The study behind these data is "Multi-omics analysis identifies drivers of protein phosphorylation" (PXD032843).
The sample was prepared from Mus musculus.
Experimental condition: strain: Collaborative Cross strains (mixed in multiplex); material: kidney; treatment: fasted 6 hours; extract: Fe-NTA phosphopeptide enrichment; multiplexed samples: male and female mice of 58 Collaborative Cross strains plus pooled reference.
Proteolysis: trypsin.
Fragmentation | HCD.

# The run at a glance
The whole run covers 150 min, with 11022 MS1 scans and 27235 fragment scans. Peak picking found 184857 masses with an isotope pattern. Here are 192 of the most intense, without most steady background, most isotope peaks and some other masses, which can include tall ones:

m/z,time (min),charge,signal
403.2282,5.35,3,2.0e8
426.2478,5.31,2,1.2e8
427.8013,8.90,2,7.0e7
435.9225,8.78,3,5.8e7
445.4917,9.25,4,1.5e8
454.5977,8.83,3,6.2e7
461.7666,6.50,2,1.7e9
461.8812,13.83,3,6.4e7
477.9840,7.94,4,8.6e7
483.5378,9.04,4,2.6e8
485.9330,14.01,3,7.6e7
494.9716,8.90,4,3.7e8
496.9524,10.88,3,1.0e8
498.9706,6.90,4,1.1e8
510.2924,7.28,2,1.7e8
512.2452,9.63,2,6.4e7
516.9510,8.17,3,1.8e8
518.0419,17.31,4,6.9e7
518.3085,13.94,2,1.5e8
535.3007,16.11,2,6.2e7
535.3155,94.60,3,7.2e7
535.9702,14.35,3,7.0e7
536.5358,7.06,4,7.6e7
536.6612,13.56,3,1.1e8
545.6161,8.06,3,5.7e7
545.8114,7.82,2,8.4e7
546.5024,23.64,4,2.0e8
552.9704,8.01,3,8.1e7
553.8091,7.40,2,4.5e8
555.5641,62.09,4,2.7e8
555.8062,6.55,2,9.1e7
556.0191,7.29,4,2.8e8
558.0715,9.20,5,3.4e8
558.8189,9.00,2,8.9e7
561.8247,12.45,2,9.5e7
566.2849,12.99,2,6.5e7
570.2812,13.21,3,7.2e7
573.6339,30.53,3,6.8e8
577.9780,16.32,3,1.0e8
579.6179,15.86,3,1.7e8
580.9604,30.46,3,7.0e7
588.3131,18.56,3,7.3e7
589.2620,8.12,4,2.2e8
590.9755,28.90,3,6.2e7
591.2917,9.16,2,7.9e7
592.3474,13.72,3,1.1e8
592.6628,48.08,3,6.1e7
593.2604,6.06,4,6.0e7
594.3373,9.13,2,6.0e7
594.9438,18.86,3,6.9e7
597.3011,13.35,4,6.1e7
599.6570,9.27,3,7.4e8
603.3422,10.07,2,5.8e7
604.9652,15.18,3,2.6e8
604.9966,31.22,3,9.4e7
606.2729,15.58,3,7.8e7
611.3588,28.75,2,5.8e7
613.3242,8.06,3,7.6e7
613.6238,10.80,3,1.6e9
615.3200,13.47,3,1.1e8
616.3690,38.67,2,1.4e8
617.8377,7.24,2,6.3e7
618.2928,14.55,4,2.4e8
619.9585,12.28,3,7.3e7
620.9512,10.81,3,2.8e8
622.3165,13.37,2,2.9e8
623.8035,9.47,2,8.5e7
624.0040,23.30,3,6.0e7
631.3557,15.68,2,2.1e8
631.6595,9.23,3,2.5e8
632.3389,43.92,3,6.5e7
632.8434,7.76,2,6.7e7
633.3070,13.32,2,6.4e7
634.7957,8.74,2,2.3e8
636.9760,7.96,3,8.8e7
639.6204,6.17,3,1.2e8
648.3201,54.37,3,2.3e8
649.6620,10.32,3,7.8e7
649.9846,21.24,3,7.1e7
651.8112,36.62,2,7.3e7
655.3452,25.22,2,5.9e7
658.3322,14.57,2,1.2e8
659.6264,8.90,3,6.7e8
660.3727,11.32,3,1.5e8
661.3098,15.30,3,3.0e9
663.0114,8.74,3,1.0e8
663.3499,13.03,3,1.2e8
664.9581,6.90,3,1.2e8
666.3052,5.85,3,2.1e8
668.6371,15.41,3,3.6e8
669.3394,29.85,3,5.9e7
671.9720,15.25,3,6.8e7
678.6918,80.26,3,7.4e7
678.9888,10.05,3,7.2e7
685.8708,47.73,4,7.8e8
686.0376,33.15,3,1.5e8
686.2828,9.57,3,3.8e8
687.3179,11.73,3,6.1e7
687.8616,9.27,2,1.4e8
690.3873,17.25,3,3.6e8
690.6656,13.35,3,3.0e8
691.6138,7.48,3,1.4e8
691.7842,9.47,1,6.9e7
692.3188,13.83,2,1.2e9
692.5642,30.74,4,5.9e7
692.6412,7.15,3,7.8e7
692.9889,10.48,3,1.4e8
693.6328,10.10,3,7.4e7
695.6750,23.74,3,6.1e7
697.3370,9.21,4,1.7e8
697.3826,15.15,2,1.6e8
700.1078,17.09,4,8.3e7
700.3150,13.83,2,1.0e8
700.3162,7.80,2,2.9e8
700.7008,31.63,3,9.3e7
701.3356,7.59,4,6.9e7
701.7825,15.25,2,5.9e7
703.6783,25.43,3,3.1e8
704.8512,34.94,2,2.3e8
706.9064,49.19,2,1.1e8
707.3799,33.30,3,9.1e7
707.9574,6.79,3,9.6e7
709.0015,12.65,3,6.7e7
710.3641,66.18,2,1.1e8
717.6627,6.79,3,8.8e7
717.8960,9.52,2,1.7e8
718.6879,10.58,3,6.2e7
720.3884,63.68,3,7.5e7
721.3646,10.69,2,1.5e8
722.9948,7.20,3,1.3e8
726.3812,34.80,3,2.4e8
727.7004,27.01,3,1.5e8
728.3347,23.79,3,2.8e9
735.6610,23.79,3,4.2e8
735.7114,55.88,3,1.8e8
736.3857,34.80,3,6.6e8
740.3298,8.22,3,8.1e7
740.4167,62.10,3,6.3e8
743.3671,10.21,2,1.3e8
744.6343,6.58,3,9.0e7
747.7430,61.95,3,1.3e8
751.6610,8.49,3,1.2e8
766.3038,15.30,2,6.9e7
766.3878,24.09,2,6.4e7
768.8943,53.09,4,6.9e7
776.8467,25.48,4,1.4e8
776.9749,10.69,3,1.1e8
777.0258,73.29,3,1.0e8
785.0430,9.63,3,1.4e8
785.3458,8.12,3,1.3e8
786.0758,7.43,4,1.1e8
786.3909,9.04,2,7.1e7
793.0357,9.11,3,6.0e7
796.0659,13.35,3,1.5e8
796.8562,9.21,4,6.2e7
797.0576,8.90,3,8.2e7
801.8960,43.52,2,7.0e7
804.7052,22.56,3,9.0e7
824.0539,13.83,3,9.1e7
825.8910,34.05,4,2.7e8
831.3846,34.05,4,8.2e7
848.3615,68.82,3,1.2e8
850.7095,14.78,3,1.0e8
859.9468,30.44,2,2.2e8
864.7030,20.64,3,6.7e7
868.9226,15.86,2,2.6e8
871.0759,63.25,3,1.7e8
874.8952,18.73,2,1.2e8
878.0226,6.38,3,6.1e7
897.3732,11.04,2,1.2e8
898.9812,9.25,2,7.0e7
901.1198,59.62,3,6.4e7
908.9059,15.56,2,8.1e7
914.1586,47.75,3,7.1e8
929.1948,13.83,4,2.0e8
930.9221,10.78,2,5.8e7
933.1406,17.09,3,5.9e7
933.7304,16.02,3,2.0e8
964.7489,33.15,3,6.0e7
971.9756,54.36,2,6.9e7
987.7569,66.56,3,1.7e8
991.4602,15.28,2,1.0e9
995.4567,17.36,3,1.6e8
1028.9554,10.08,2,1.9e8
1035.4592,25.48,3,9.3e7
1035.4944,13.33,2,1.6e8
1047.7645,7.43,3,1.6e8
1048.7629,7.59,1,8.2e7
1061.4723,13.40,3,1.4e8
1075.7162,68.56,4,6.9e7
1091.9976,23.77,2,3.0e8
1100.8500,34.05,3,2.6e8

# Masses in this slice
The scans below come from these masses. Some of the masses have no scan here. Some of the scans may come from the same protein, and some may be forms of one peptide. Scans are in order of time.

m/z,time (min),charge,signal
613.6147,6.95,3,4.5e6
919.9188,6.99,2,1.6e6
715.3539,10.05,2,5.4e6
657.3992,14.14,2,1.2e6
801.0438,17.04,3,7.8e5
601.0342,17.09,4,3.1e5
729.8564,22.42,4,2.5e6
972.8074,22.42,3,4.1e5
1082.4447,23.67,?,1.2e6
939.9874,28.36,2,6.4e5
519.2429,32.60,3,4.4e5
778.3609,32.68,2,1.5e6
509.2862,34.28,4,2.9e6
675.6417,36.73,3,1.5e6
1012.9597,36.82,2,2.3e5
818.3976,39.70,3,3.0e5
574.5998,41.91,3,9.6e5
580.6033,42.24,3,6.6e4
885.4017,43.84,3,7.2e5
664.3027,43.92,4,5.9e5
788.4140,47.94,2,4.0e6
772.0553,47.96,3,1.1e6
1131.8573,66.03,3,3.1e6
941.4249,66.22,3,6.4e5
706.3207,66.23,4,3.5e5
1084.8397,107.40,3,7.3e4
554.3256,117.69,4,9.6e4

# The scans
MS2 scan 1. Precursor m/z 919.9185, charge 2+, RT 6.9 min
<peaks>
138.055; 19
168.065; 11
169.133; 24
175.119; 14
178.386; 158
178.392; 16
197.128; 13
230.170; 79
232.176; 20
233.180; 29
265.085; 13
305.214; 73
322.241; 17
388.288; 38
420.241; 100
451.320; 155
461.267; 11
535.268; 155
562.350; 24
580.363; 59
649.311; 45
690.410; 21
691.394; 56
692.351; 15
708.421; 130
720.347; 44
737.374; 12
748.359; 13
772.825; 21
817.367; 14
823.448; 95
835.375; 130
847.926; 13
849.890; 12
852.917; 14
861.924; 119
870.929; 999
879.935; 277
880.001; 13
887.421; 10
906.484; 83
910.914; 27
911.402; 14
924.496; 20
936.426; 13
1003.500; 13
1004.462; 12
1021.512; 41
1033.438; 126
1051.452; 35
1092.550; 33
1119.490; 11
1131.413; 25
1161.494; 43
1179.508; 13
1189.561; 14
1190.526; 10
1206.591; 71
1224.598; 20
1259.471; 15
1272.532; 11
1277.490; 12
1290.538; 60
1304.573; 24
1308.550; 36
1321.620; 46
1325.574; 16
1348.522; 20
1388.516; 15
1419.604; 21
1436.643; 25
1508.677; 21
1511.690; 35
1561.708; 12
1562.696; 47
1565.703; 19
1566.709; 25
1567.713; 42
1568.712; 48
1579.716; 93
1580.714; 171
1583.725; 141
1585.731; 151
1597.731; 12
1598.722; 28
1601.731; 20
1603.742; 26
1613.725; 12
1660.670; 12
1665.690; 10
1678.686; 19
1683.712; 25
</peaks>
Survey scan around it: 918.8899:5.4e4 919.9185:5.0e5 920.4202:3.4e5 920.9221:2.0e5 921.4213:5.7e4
Top candidate: [TMTpro]-DDNADT[Phospho]DQEK[TMTpro] (very high)
Peak identities:
y1: 451.320
y2: 580.363
y3: 708.421
y4: 823.448
y5: 1004.462
y6: 1119.490
y7: 1190.526
y8: 1304.573
y9: 1419.604
b1: 420.241
b2: 535.268
b3: 649.311
b4: 720.347
b5: 835.375
b7: 1131.413
b8: 1259.471
b9: 1388.516
y2-H2O: 562.350
y3-H2O: 690.410
y3-NH3: 691.394
y5-H3PO4: 906.484
y6-H3PO4: 1021.512
y7-H3PO4: 1092.550
y8-H3PO4: 1206.591
y9-H3PO4: 1321.620
b5-H2O: 817.367
b7-H3PO4: 1033.438
b8-H3PO4: 1161.494
b9-H3PO4: 1290.538
a4: 692.351
precursor-H3PO4 2+: 870.929
precursor-H2O 2+: 910.914
precursor-NH3 2+: 911.402
tag ion: 305.214

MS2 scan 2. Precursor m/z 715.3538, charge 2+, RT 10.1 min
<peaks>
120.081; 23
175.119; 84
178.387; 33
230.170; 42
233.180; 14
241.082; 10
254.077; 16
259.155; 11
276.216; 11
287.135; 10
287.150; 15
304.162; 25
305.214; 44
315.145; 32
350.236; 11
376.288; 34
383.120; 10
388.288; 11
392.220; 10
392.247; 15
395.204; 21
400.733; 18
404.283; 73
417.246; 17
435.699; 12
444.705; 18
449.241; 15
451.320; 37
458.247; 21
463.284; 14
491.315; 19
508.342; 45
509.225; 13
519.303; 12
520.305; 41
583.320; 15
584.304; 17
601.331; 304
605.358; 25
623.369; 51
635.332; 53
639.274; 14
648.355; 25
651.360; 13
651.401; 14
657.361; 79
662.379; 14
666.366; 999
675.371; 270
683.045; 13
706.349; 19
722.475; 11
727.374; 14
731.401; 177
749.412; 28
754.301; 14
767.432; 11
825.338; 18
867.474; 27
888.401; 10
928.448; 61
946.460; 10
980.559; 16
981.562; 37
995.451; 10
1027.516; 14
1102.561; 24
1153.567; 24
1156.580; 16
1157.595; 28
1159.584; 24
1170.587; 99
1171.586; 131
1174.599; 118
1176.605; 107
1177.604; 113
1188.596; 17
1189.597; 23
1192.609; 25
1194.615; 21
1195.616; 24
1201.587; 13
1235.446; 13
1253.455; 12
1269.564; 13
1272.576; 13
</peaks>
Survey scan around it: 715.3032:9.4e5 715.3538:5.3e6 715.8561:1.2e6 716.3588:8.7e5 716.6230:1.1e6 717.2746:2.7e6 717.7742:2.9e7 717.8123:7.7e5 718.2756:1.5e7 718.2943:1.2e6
Top candidate: [TMTpro]-VSNGS[Phospho]PSLER (very high)
Peak identities:
y1: 175.119
y2: 304.162
y3: 417.246
y5: 601.331
b1: 404.283
b2: 491.315
b3: 605.358
b4: 662.379
y2-NH3: 287.135
y5-H2O: 583.320
y5-NH3: 584.304
y7-H3PO4: 727.374
y9-H3PO4: 928.448
b5-H3PO4: 731.401
b7-H2O: 995.451
a1: 376.288
precursor-H3PO4 2+: 666.366
precursor-H2O 2+: 706.349
tag ion: 305.214

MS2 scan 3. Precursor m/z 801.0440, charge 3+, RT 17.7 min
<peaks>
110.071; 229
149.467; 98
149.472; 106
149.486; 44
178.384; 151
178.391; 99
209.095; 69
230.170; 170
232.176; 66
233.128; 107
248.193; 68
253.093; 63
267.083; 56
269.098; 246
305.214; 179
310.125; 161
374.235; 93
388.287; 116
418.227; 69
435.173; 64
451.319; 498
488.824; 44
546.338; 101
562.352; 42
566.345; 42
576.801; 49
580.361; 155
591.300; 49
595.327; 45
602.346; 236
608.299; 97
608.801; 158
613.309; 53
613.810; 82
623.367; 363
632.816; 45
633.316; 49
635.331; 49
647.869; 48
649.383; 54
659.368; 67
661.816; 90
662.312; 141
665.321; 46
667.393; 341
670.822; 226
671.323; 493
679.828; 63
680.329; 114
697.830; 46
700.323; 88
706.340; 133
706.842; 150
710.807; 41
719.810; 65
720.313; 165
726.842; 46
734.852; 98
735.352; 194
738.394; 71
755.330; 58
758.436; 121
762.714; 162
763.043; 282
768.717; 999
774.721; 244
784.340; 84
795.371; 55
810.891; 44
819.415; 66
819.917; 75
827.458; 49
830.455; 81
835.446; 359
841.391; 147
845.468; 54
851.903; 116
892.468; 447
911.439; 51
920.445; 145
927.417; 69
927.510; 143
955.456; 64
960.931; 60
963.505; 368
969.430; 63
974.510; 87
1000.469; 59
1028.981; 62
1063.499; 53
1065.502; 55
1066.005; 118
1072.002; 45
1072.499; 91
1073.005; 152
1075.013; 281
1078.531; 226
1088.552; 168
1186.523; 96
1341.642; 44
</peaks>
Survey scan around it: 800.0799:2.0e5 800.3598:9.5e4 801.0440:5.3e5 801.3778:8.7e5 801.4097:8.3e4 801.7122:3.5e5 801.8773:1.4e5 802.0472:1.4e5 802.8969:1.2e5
Top candidate: [TMTpro]-S[Phospho]LDGVSENHDAGPDGDK[TMTpro] (very high)
Peak identities:
y1: 451.319
y2: 566.345
y3: 623.367
y4: 738.394
y5: 835.446
y5 2+: 418.227
y6: 892.468
y7: 963.505
y8: 1078.531
y9 2+: 608.299
y10 2+: 665.321
b3: 700.323
b8: 1186.523
b10 2+: 719.810
b11 2+: 755.330
b3-H3PO4: 602.346
b4-H3PO4: 659.368
b5-H3PO4: 758.436
b6-H3PO4: 845.468
b7-H3PO4: 974.510
b8-H3PO4: 1088.552
b9-H3PO4 2+: 613.309
b10-H3PO4 2+: 670.822
b10-H2O 2+: 710.807
b11-H3PO4 2+: 706.340
b12-H3PO4 2+: 734.852
precursor-NH3 3+: 795.371
immonium H: 110.071
tag ion: 305.214
b11-H3PO4 2+ 13C: 706.842

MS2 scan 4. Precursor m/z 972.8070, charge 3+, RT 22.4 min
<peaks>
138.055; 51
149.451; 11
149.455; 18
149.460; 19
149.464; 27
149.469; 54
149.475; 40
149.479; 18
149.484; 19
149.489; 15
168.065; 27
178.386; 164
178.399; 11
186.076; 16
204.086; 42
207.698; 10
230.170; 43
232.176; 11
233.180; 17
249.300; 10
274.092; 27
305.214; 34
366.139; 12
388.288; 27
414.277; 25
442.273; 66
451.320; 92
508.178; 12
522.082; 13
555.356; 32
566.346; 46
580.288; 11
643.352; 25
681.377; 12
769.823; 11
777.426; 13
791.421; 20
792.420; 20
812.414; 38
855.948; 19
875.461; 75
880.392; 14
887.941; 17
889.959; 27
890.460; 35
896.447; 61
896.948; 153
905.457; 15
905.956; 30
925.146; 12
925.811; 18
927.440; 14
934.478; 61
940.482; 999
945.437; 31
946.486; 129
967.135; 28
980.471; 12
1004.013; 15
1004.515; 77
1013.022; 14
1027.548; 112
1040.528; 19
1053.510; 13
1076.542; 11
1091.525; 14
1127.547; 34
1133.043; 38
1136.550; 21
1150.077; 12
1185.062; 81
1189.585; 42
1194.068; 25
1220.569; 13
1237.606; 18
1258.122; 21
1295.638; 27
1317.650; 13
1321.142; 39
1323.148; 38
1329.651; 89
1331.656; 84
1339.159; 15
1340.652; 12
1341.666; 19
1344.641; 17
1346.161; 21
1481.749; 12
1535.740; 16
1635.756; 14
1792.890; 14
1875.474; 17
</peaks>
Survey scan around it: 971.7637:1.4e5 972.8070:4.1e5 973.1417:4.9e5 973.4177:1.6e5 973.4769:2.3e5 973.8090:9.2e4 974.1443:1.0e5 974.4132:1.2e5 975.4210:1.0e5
Top candidate: [TMTpro]-HLTQQDTRPAEQS[Phospho]LDMDDK[TMTpro] (high)
Peak identities:
y1: 451.320
y2: 566.346
y3: 681.377
y4: 812.414
y5: 927.440
y6: 1040.528
y13 2+: 945.437
b1: 442.273
b2: 555.356
b6: 1027.548
b11 2+: 791.421
y8-H3PO4: 1237.606
y13-H3PO4 2+: 896.447
b13-H3PO4 2+: 889.959
b15-H3PO4 2+: 1004.013
a1: 414.277
precursor-NH3 3+: 967.135
tag ion: 305.214
b13-H3PO4 2+ 13C: 890.460

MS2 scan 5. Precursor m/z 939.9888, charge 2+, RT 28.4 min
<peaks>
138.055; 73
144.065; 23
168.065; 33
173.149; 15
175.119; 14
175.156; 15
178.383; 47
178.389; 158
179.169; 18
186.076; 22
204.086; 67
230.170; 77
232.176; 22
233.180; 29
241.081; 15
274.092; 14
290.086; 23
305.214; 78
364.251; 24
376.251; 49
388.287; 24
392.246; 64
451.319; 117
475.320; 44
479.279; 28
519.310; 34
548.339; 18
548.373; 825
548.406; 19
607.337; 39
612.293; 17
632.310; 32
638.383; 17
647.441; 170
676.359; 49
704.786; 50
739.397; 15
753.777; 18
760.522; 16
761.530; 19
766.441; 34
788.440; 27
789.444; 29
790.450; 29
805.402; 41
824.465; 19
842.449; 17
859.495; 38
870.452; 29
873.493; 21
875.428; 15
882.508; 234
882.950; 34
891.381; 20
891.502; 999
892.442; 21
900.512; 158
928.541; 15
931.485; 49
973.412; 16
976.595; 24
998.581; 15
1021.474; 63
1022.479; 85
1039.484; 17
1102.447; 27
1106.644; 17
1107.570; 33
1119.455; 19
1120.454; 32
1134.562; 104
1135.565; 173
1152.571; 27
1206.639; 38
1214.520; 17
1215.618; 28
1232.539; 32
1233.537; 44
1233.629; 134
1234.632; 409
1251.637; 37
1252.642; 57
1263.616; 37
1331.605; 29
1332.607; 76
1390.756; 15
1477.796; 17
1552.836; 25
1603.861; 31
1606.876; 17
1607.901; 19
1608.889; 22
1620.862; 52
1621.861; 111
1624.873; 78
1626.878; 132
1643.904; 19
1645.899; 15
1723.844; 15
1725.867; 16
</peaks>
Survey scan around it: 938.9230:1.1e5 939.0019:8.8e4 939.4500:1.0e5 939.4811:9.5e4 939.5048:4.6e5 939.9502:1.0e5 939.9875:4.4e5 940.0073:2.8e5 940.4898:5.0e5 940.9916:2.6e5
Top candidate: [TMTpro]-SSQS[Phospho]ESEIVPK[TMTpro] (very high)
Peak identities:
y1: 451.319
y2: 548.373
y3: 647.441
y4: 760.522
y6: 976.595
b1: 392.246
b2: 479.279
b3: 607.337
b7: 1119.455
b8: 1232.539
b9: 1331.605
b4-H3PO4: 676.359
b5-H3PO4: 805.402
b7-H3PO4: 1021.474
b8-H3PO4: 1134.562
b8-H2O: 1214.520
b9-H3PO4: 1233.629
a1: 364.251
tag ion: 305.214
b8 13C: 1233.537

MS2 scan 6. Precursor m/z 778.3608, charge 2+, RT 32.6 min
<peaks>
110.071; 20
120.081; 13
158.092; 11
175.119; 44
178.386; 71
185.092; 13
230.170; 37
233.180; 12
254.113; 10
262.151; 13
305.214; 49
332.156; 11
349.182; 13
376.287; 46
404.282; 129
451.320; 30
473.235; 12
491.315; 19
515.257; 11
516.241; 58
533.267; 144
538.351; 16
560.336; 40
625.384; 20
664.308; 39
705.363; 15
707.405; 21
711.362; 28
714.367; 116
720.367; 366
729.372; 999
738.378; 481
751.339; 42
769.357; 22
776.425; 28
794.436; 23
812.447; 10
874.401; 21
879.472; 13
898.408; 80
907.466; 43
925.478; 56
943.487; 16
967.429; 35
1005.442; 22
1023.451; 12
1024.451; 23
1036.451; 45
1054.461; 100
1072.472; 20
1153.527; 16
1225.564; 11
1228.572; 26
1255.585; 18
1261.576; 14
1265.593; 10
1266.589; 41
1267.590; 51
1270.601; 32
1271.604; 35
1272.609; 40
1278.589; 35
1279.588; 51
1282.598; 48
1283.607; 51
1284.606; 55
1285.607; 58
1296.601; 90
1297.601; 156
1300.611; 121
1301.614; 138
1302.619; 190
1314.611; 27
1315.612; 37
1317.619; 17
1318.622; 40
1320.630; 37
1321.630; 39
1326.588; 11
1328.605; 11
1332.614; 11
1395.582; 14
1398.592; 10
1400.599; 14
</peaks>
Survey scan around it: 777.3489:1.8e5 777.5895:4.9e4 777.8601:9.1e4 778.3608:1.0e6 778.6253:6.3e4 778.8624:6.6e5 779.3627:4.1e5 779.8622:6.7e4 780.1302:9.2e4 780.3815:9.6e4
Top candidate: [TMTpro]-VSS[Phospho]FSMPSSSR (very high)
Peak identities:
y1: 175.119
y2: 262.151
y3: 349.182
y5: 533.267
y6: 664.308
y7: 751.339
y8: 898.408
b1: 404.282
b2: 491.315
b6: 1023.451
y1-NH3: 158.092
y3-NH3: 332.156
y5-H2O: 515.257
y5-NH3: 516.241
y9-H3PO4: 967.429
y10-H3PO4: 1054.461
b3-H3PO4: 560.336
b4-H3PO4: 707.405
b5-H3PO4: 794.436
b5-H2O: 874.401
b6-H3PO4: 925.478
b6-H2O: 1005.442
a1: 376.287
precursor-H3PO4 2+: 729.372
precursor-H2O 2+: 769.357
PS internal: 185.092
immonium F: 120.081
tag ion: 305.214

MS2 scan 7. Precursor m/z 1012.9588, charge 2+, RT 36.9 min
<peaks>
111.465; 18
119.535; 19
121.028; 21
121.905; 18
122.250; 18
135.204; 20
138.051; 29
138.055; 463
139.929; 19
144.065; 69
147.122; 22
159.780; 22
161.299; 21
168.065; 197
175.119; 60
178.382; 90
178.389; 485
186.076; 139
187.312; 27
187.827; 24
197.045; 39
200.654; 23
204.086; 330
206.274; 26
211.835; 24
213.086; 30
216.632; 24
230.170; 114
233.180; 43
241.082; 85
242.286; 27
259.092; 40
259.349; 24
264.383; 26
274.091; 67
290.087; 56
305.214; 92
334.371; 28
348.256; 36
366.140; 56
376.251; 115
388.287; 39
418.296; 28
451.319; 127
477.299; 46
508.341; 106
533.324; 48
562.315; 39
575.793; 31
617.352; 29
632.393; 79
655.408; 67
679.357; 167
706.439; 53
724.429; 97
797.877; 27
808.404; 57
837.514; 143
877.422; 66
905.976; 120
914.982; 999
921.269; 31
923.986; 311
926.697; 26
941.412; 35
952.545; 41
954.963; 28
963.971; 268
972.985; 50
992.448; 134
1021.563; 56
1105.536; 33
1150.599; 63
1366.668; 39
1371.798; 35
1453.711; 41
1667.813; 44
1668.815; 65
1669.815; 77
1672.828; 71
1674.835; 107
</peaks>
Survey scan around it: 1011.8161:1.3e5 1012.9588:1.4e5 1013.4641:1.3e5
Top candidate: [TMTpro]-ATSDES[Phospho]DIS[Phospho]FGK[TMTpro] (very high)
Peak identities:
y1: 451.319
y2: 508.341
y3: 655.408
b1: 376.251
b2: 477.299
b4: 679.357
b5: 808.404
y4-H3PO4: 724.429
y5-H3PO4: 837.514
y6-H3PO4: 952.545
b6-H3PO4: 877.422
b7-H3PO4: 992.448
b8-H3PO4: 1105.536
a1: 348.256
precursor-H3PO4 2+: 963.971
tag ion: 305.214

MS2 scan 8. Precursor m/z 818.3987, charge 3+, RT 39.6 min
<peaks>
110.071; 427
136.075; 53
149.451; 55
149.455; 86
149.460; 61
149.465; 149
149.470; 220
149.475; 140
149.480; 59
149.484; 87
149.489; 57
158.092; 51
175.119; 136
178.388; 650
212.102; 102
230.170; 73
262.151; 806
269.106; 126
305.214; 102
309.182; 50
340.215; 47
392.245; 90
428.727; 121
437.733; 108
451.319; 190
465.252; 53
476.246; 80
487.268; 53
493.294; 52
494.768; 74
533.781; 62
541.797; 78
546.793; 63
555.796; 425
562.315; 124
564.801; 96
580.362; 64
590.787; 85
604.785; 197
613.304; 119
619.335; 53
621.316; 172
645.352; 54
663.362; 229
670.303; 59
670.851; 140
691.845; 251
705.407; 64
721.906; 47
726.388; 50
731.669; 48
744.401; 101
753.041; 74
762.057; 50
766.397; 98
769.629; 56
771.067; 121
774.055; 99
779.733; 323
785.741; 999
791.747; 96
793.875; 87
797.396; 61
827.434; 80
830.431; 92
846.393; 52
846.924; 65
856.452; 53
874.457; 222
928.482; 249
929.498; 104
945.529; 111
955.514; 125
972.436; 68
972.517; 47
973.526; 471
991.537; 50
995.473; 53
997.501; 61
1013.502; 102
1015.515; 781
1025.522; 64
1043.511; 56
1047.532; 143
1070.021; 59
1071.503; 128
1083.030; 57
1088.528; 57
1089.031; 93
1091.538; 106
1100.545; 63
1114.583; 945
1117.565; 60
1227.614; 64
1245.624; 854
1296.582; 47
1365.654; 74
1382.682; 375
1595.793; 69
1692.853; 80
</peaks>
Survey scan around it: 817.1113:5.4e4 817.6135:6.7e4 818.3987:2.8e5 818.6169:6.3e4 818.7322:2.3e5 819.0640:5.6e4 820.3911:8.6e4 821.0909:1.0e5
Top candidate: [TMTpro]-STS[Phospho]TPNVHMVSTTLHVDSR (low) or [TMTpro]-STST[Phospho]PNVHMVSTTLHVDSR (low)
Peak identities, taking the likeliest candidate:
y1: 175.119
y2: 262.151
y4: 476.246
y5: 613.304
y6: 726.388
y7: 827.434
y8: 928.482
y9: 1015.515
y10: 1114.583
y11: 1245.624
y12: 1382.682
y12 2+: 691.845
y14: 1595.793
y15: 1692.853
y15 2+: 846.924
b1: 392.245
b2: 493.294
b6: 972.436
b7: 1071.503
b8 2+: 604.785
b9 2+: 670.303
y1-NH3: 158.092
y9-H2O: 997.501
y11-H2O: 1227.614
y12-NH3: 1365.654
b3-H3PO4: 562.315
b4-H3PO4: 663.362
b6-H3PO4: 874.457
b7-H3PO4: 973.526
b8-H3PO4 2+: 555.796
b9-H3PO4 2+: 621.316
b10-H3PO4 2+: 670.851
b17-H3PO4 2+: 1047.532
a7: 1043.511
precursor-H3PO4 3+: 785.741
PN internal: 212.102
HM internal: 269.106
LHVD internal: 465.252
immonium H: 110.071
tag ion: 305.214
y8 13C: 929.498

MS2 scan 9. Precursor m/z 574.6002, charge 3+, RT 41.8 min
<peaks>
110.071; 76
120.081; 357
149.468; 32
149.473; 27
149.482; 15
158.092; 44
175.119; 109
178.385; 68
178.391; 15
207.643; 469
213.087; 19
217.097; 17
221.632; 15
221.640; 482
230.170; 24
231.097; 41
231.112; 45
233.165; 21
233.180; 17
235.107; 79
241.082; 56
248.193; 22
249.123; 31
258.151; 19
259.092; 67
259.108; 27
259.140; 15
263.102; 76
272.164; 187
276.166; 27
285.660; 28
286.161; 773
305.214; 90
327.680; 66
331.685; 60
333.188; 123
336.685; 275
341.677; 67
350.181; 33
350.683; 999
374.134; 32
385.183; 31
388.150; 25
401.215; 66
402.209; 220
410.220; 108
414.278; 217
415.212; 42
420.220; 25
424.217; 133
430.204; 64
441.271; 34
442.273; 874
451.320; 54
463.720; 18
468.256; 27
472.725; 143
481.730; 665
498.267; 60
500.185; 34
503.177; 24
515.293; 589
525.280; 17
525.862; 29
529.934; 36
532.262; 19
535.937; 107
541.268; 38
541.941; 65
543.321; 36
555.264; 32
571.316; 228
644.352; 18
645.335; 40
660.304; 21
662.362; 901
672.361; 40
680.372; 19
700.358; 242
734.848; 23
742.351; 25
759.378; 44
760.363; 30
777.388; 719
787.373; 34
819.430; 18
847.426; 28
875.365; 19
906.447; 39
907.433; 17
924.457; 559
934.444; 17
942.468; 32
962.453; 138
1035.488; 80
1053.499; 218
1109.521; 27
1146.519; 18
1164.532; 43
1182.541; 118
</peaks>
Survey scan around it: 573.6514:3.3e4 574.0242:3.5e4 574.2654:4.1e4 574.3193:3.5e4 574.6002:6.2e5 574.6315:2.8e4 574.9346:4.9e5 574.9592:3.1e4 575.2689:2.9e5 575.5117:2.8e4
Top candidate: [TMTpro]-HEEFDFIS[Phospho]GTR (very high)
Peak identities:
y1: 175.119
y2: 276.166
y3: 333.188
y4: 500.185
y7: 875.365
b1: 442.273
b1 2+: 221.640
b2: 571.316
b2 2+: 286.161
b3: 700.358
b3 2+: 350.683
b4: 847.426
b4 2+: 424.217
b5: 962.453
b5 2+: 481.730
b6: 1109.521
b6 2+: 555.264
y1-NH3: 158.092
y2-NH3: 259.140
y4-H3PO4: 402.209
y5-H3PO4: 515.293
y6-H3PO4: 662.362
y6-H3PO4 2+: 331.685
y7-H3PO4: 777.388
y8-H3PO4: 924.457
y9-H3PO4: 1053.499
y10-H3PO4: 1182.541
b3-H2O 2+: 341.677
b4-H2O 2+: 415.212
b5-H2O 2+: 472.725
a1: 414.278
a2: 543.321
a3: 672.361
a4: 819.430
precursor-H3PO4 3+: 541.941
EE-CO internal: 231.097
FD-CO internal: 235.107
EE-H2O internal: 241.082
EE internal: 259.092
FD internal: 263.102
immonium H: 110.071
immonium F: 120.081
tag ion: 305.214

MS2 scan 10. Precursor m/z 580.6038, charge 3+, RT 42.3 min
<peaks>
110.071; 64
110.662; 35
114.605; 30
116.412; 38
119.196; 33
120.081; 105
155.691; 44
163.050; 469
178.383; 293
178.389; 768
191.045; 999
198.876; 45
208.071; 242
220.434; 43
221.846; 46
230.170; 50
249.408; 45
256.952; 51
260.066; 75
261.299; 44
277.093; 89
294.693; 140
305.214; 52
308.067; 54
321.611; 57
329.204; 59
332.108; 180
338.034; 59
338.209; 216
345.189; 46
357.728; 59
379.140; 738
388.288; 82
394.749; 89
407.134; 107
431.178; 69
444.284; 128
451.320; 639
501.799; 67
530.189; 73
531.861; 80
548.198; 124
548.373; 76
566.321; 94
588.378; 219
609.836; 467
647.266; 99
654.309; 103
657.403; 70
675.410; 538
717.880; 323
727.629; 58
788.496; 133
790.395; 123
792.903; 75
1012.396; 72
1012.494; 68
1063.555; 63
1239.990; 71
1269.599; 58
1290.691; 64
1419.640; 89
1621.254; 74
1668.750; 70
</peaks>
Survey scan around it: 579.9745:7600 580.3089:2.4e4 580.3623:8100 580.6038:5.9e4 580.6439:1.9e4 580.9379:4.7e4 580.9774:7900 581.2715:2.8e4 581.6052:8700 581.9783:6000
Top candidate: unassigned

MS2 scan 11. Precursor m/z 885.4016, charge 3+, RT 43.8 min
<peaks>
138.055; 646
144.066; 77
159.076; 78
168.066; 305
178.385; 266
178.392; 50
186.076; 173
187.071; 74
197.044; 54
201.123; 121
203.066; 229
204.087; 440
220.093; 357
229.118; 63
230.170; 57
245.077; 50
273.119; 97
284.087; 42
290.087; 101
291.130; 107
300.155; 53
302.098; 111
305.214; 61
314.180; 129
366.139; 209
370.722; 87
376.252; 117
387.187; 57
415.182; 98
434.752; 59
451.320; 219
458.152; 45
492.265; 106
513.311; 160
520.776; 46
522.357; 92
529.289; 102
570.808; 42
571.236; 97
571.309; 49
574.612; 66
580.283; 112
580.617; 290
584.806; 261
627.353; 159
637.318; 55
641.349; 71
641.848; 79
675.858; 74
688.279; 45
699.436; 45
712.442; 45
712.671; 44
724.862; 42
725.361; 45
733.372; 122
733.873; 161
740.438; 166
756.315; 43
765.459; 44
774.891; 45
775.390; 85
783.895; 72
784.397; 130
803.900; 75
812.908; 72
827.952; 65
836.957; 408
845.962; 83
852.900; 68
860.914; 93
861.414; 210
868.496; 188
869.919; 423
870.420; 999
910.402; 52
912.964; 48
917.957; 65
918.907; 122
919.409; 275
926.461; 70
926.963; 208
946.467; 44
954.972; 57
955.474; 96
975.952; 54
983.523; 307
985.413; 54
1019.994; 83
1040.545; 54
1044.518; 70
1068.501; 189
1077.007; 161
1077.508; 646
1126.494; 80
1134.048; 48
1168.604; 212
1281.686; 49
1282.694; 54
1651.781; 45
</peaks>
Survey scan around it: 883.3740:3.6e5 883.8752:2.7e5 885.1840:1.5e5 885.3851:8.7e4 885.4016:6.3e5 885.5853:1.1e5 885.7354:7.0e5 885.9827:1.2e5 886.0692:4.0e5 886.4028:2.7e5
Top candidate: [TMTpro]-AHNLQDGQLS[Phospho]DTGDLGEDIASN (very high)
Peak identities:
y2: 220.093
y3: 291.130
b1: 376.252
b2: 513.311
b3: 627.353
b3 2+: 314.180
b4: 740.438
b4 2+: 370.722
b5: 868.496
b5 2+: 434.752
b6: 983.523
b6 2+: 492.265
b7: 1040.545
b7 2+: 520.776
b8: 1168.604
b8 2+: 584.806
b9: 1281.686
b9 2+: 641.349
b14 2+: 918.907
y2-NH3: 203.066
y3-H2O: 273.119
y4-NH3: 387.187
y7-NH3: 688.279
b10-H3PO4 2+: 675.858
b11-H3PO4 2+: 733.372
b12-H3PO4 2+: 783.895
b14-H3PO4 2+: 869.919
b14-NH3 2+: 910.402
b15-H3PO4 2+: 926.461
b16-H3PO4 2+: 954.972
b18-H3PO4 2+: 1077.007
a4: 712.442
GED-H2O internal: 284.087
LGE internal: 300.155
GED internal: 302.098
DLGE internal: 415.182
tag ion: 305.214
b9 2+ 13C: 641.848
b11-H3PO4 2+ 13C: 733.873
b12-H3PO4 2+ 13C: 784.397
b16-H3PO4 2+ 13C: 955.474
b9 13C: 1282.694

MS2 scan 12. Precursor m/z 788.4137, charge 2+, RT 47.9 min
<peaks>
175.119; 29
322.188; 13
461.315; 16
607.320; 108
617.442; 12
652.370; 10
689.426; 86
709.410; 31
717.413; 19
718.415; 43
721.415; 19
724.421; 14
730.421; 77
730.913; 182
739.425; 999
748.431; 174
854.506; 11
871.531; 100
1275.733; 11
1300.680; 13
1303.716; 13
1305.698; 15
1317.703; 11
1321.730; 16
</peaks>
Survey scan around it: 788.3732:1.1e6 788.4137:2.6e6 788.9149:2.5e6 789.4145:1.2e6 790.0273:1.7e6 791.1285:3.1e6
Top candidate: [TMTpro]-RIDIS[Phospho]PSTFR (very high)
Peak identities:
y1: 175.119
y2: 322.188
y5: 607.320
b1: 461.315
b3: 689.426
b5-H3PO4: 871.531
b9-H3PO4 2+: 652.370
precursor-H3PO4 2+: 739.425

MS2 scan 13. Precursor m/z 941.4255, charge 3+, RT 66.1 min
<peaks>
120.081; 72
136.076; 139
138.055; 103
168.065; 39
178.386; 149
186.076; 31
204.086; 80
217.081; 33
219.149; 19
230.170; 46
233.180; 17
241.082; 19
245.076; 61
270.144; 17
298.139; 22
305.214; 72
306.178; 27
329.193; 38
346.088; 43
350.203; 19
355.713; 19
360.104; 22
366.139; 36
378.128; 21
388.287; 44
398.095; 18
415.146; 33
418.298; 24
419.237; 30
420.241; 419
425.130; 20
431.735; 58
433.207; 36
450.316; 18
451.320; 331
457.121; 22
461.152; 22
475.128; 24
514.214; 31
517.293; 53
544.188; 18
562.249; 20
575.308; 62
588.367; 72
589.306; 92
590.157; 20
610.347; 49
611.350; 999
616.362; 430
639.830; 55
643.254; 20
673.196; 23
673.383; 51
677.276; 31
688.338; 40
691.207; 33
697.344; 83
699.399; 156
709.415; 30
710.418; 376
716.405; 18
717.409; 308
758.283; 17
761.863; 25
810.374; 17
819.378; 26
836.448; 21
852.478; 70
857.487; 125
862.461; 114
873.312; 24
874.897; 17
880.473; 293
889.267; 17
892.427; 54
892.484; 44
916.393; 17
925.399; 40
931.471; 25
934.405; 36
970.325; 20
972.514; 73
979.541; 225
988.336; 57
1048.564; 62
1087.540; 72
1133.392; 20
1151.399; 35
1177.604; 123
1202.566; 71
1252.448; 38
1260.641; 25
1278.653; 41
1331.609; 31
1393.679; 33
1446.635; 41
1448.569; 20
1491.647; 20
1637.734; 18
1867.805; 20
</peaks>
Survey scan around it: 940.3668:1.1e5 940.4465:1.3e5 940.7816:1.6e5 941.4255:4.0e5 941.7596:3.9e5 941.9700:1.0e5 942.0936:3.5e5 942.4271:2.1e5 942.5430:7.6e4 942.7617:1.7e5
Top candidate: [TMTpro]-DPVTYVS[Phospho]ETDEDDDFVC[Carbamidomethyl]K[TMTpro] (very high)
Peak identities:
y1: 451.320
y2: 611.350
y2 2+: 306.178
y3: 710.418
y3 2+: 355.713
y4: 857.487
y5: 972.514
y6: 1087.540
y7: 1202.566
y8: 1331.609
y9: 1446.635
b1: 420.241
b2: 517.293
b3: 616.362
b4: 717.409
b5: 880.473
b6: 979.541
b10: 1491.647
b4-H2O: 699.399
b5-H2O: 862.461
b7-H3PO4: 1048.564
b8-H3PO4: 1177.604
b9-H3PO4: 1278.653
b10-H3PO4: 1393.679
b12-H3PO4: 1637.734
b14-H3PO4: 1867.805
a3: 588.367
a5: 852.478
TD internal: 217.081
DE internal: 245.076
DDD internal: 346.088
DED internal: 360.104
DDF internal: 378.128
S[Phospho]ET internal: 398.095
TDED internal: 461.152
DEDD internal: 475.128
immonium F: 120.081
immonium Y: 136.076
tag ion: 305.214

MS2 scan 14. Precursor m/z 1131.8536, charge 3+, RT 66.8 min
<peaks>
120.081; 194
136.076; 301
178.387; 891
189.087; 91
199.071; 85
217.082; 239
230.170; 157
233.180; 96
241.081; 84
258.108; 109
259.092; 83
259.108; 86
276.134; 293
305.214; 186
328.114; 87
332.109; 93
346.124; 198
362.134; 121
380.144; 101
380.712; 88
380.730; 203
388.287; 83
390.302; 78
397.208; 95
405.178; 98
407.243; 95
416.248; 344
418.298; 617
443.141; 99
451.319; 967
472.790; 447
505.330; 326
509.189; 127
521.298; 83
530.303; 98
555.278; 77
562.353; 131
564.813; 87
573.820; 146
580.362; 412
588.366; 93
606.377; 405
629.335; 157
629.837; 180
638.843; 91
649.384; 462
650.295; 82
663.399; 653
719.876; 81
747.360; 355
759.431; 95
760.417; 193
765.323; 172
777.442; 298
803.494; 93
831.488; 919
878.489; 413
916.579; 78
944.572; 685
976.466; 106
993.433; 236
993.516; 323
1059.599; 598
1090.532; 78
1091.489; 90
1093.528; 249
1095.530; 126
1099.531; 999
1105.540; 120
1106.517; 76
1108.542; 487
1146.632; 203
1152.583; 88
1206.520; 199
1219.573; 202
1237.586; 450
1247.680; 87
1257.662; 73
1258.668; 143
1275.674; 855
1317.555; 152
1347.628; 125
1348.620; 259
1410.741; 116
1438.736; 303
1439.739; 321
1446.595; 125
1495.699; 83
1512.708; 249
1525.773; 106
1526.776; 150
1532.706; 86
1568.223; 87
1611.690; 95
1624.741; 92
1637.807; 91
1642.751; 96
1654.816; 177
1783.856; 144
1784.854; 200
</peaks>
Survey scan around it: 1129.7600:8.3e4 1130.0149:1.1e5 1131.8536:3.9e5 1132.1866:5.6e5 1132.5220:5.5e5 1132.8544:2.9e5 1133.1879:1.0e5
Top candidate: [TMTpro]-LSTGPALDSEYSEEFQEDDTQS[Phospho]EK[TMTpro] (very high)
Peak identities:
y1: 451.319
y2: 580.362
y3: 747.360
y5: 976.466
y6: 1091.489
y7: 1206.520
y19 2+: 1317.555
b1: 418.298
b2: 505.330
b3: 606.377
b4: 663.399
b6: 831.488
b7: 944.572
b8: 1059.599
b9: 1146.632
b10: 1275.674
b11: 1438.736
b12: 1525.773
b13: 1654.816
b14: 1783.856
y2-H2O: 562.353
y3-H3PO4: 649.384
y4-H3PO4: 777.442
y5-H3PO4: 878.489
y6-H3PO4: 993.516
y7-H3PO4: 1108.542
y8-H3PO4: 1237.586
y9-NH3: 1446.595
y10-H3PO4: 1512.708
b3-H2O: 588.366
b10-H2O: 1257.662
a1: 390.302
a6: 803.494
a7: 916.579
a10: 1247.680
a11: 1410.741
ST internal: 189.087
SE-H2O internal: 199.071
SE internal: 217.082
EE-H2O internal: 241.081
QE internal: 258.108
EE internal: 259.092
FQ internal: 276.134
SEE-H2O internal: 328.114
DSE internal: 332.109
SEE internal: 346.124
SEY-H2O internal: 362.134
SEY internal: 380.144
PALD internal: 397.208
EFQ internal: 405.178
EYSE internal: 509.189
immonium F: 120.081
immonium Y: 136.076
tag ion: 305.214
b11 13C: 1439.739
b12 13C: 1526.776
b14 13C: 1784.854

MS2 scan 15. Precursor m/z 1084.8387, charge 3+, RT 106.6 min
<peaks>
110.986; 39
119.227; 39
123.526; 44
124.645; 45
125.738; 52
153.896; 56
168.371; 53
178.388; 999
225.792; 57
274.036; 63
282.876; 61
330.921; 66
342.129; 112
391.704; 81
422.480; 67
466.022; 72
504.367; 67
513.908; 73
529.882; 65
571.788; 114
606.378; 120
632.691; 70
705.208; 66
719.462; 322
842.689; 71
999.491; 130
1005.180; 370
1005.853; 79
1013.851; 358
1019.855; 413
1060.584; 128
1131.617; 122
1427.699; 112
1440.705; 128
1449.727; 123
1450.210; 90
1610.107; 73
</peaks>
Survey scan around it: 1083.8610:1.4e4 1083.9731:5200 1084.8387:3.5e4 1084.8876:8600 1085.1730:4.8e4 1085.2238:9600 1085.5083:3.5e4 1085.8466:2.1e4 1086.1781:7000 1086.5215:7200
Top candidate: no peptide assigned

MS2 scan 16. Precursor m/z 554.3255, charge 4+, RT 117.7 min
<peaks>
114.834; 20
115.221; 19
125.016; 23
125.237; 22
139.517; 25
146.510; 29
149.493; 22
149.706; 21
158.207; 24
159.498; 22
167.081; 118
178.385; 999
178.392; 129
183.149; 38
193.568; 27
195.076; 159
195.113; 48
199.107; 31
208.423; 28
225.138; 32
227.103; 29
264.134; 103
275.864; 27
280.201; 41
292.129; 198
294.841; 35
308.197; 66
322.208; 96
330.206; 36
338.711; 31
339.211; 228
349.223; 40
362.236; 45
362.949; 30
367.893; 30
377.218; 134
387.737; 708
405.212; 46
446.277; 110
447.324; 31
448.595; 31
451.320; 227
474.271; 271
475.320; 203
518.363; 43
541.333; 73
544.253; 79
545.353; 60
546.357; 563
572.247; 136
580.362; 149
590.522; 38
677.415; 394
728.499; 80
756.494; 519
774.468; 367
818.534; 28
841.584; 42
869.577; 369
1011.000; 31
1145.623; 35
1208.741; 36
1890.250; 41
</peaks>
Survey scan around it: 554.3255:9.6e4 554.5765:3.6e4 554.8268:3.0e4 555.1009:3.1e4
Top candidate: [TMTpro]-GLAPLLPS[Phospho]PPLPPEK[TMTpro] (very high)
Peak identities:
y1: 451.320
y2: 580.362
y3: 677.415
y3 2+: 339.211
y4: 774.468
y4 2+: 387.737
y7 2+: 541.333
b1: 362.236
b2: 475.320
b3: 546.357
b5: 756.494
b6: 869.577
y3-H2O 2+: 330.206
a2: 447.324
a3: 518.363
a5: 728.499
a6: 841.584
PP internal: 195.113
PE-CO internal: 199.107
PE internal: 227.103
PPL internal: 308.197
PS[Phospho]PPL internal: 572.247

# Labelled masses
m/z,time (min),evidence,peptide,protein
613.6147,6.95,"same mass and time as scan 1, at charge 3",[TMTpro]-DDNADT[Phospho]DQEK[TMTpro],Kif21a
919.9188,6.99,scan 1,[TMTpro]-DDNADT[Phospho]DQEK[TMTpro],Kif21a
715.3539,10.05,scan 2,[TMTpro]-VSNGS[Phospho]PSLER,Cdkn1b
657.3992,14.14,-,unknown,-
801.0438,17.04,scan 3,[TMTpro]-S[Phospho]LDGVSENHDAGPDGDK[TMTpro],a variant or close relative of Epb41l1
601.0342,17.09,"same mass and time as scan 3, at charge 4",[TMTpro]-S[Phospho]LDGVSENHDAGPDGDK[TMTpro],a variant or close relative of Epb41l1
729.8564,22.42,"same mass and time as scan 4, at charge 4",[TMTpro]-HLTQQDTRPAEQS[Phospho]LDMDDK[TMTpro],Epb41l1
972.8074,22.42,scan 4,[TMTpro]-HLTQQDTRPAEQS[Phospho]LDMDDK[TMTpro],Epb41l1
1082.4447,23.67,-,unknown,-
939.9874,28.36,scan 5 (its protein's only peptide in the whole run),[TMTpro]-SSQS[Phospho]ESEIVPK[TMTpro],Hbs1l (rests on one peptide)
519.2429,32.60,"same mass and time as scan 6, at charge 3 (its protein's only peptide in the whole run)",[TMTpro]-VSS[Phospho]FSMPSSSR,Itpr3 (rests on one peptide)
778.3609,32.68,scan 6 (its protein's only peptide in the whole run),[TMTpro]-VSS[Phospho]FSMPSSSR,Itpr3 (rests on one peptide)
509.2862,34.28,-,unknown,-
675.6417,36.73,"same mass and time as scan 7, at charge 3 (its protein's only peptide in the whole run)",[TMTpro]-ATSDES[Phospho]DIS[Phospho]FGK[TMTpro],Cldn15 (rests on one peptide)
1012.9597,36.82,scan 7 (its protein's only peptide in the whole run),[TMTpro]-ATSDES[Phospho]DIS[Phospho]FGK[TMTpro],Cldn15 (rests on one peptide)
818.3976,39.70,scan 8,[TMTpro]-STS[Phospho]TPNVHMVSTTLHVDSR (site uncertain),Raf1
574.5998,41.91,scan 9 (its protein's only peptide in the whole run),[TMTpro]-HEEFDFIS[Phospho]GTR,Papss2 (rests on one peptide)
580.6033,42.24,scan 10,unknown,-
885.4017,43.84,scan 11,[TMTpro]-AHNLQDGQLS[Phospho]DTGDLGEDIASN,Kif21a
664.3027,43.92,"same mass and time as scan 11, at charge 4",[TMTpro]-AHNLQDGQLS[Phospho]DTGDLGEDIASN,Kif21a
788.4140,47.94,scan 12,[TMTpro]-RIDIS[Phospho]PSTFR,Thrap3
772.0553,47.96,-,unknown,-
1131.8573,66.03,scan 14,[TMTpro]-LSTGPALDSEYSEEFQEDDTQS[Phospho]EK[TMTpro],Rfc1
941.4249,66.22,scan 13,[TMTpro]-DPVTYVS[Phospho]ETDEDDDFVC[Carbamidomethyl]K[TMTpro],Rfc1
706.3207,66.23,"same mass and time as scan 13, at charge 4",[TMTpro]-DPVTYVS[Phospho]ETDEDDDFVC[Carbamidomethyl]K[TMTpro],Rfc1
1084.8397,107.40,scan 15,unknown,-
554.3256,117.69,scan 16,[TMTpro]-GLAPLLPS[Phospho]PPLPPEK[TMTpro],Arid5b

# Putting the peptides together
- Scans 1 and 11: 2 peptides of Kinesin-like protein KIF21A (Kif21a, Q9QXL2). These scans cover residues 576-585 and 1651-1672 of its 1672 residues.
- Scans 3 and 4: 2 peptides of Band 4.1-like protein 1 (Epb41l1, Q9Z2H5) or of its close relatives.
- Scans 13 and 14: 2 peptides of Replication factor C subunit 1 (Rfc1, P35601). These scans cover residues 101-118 and 1069-1092 of its 1131 residues.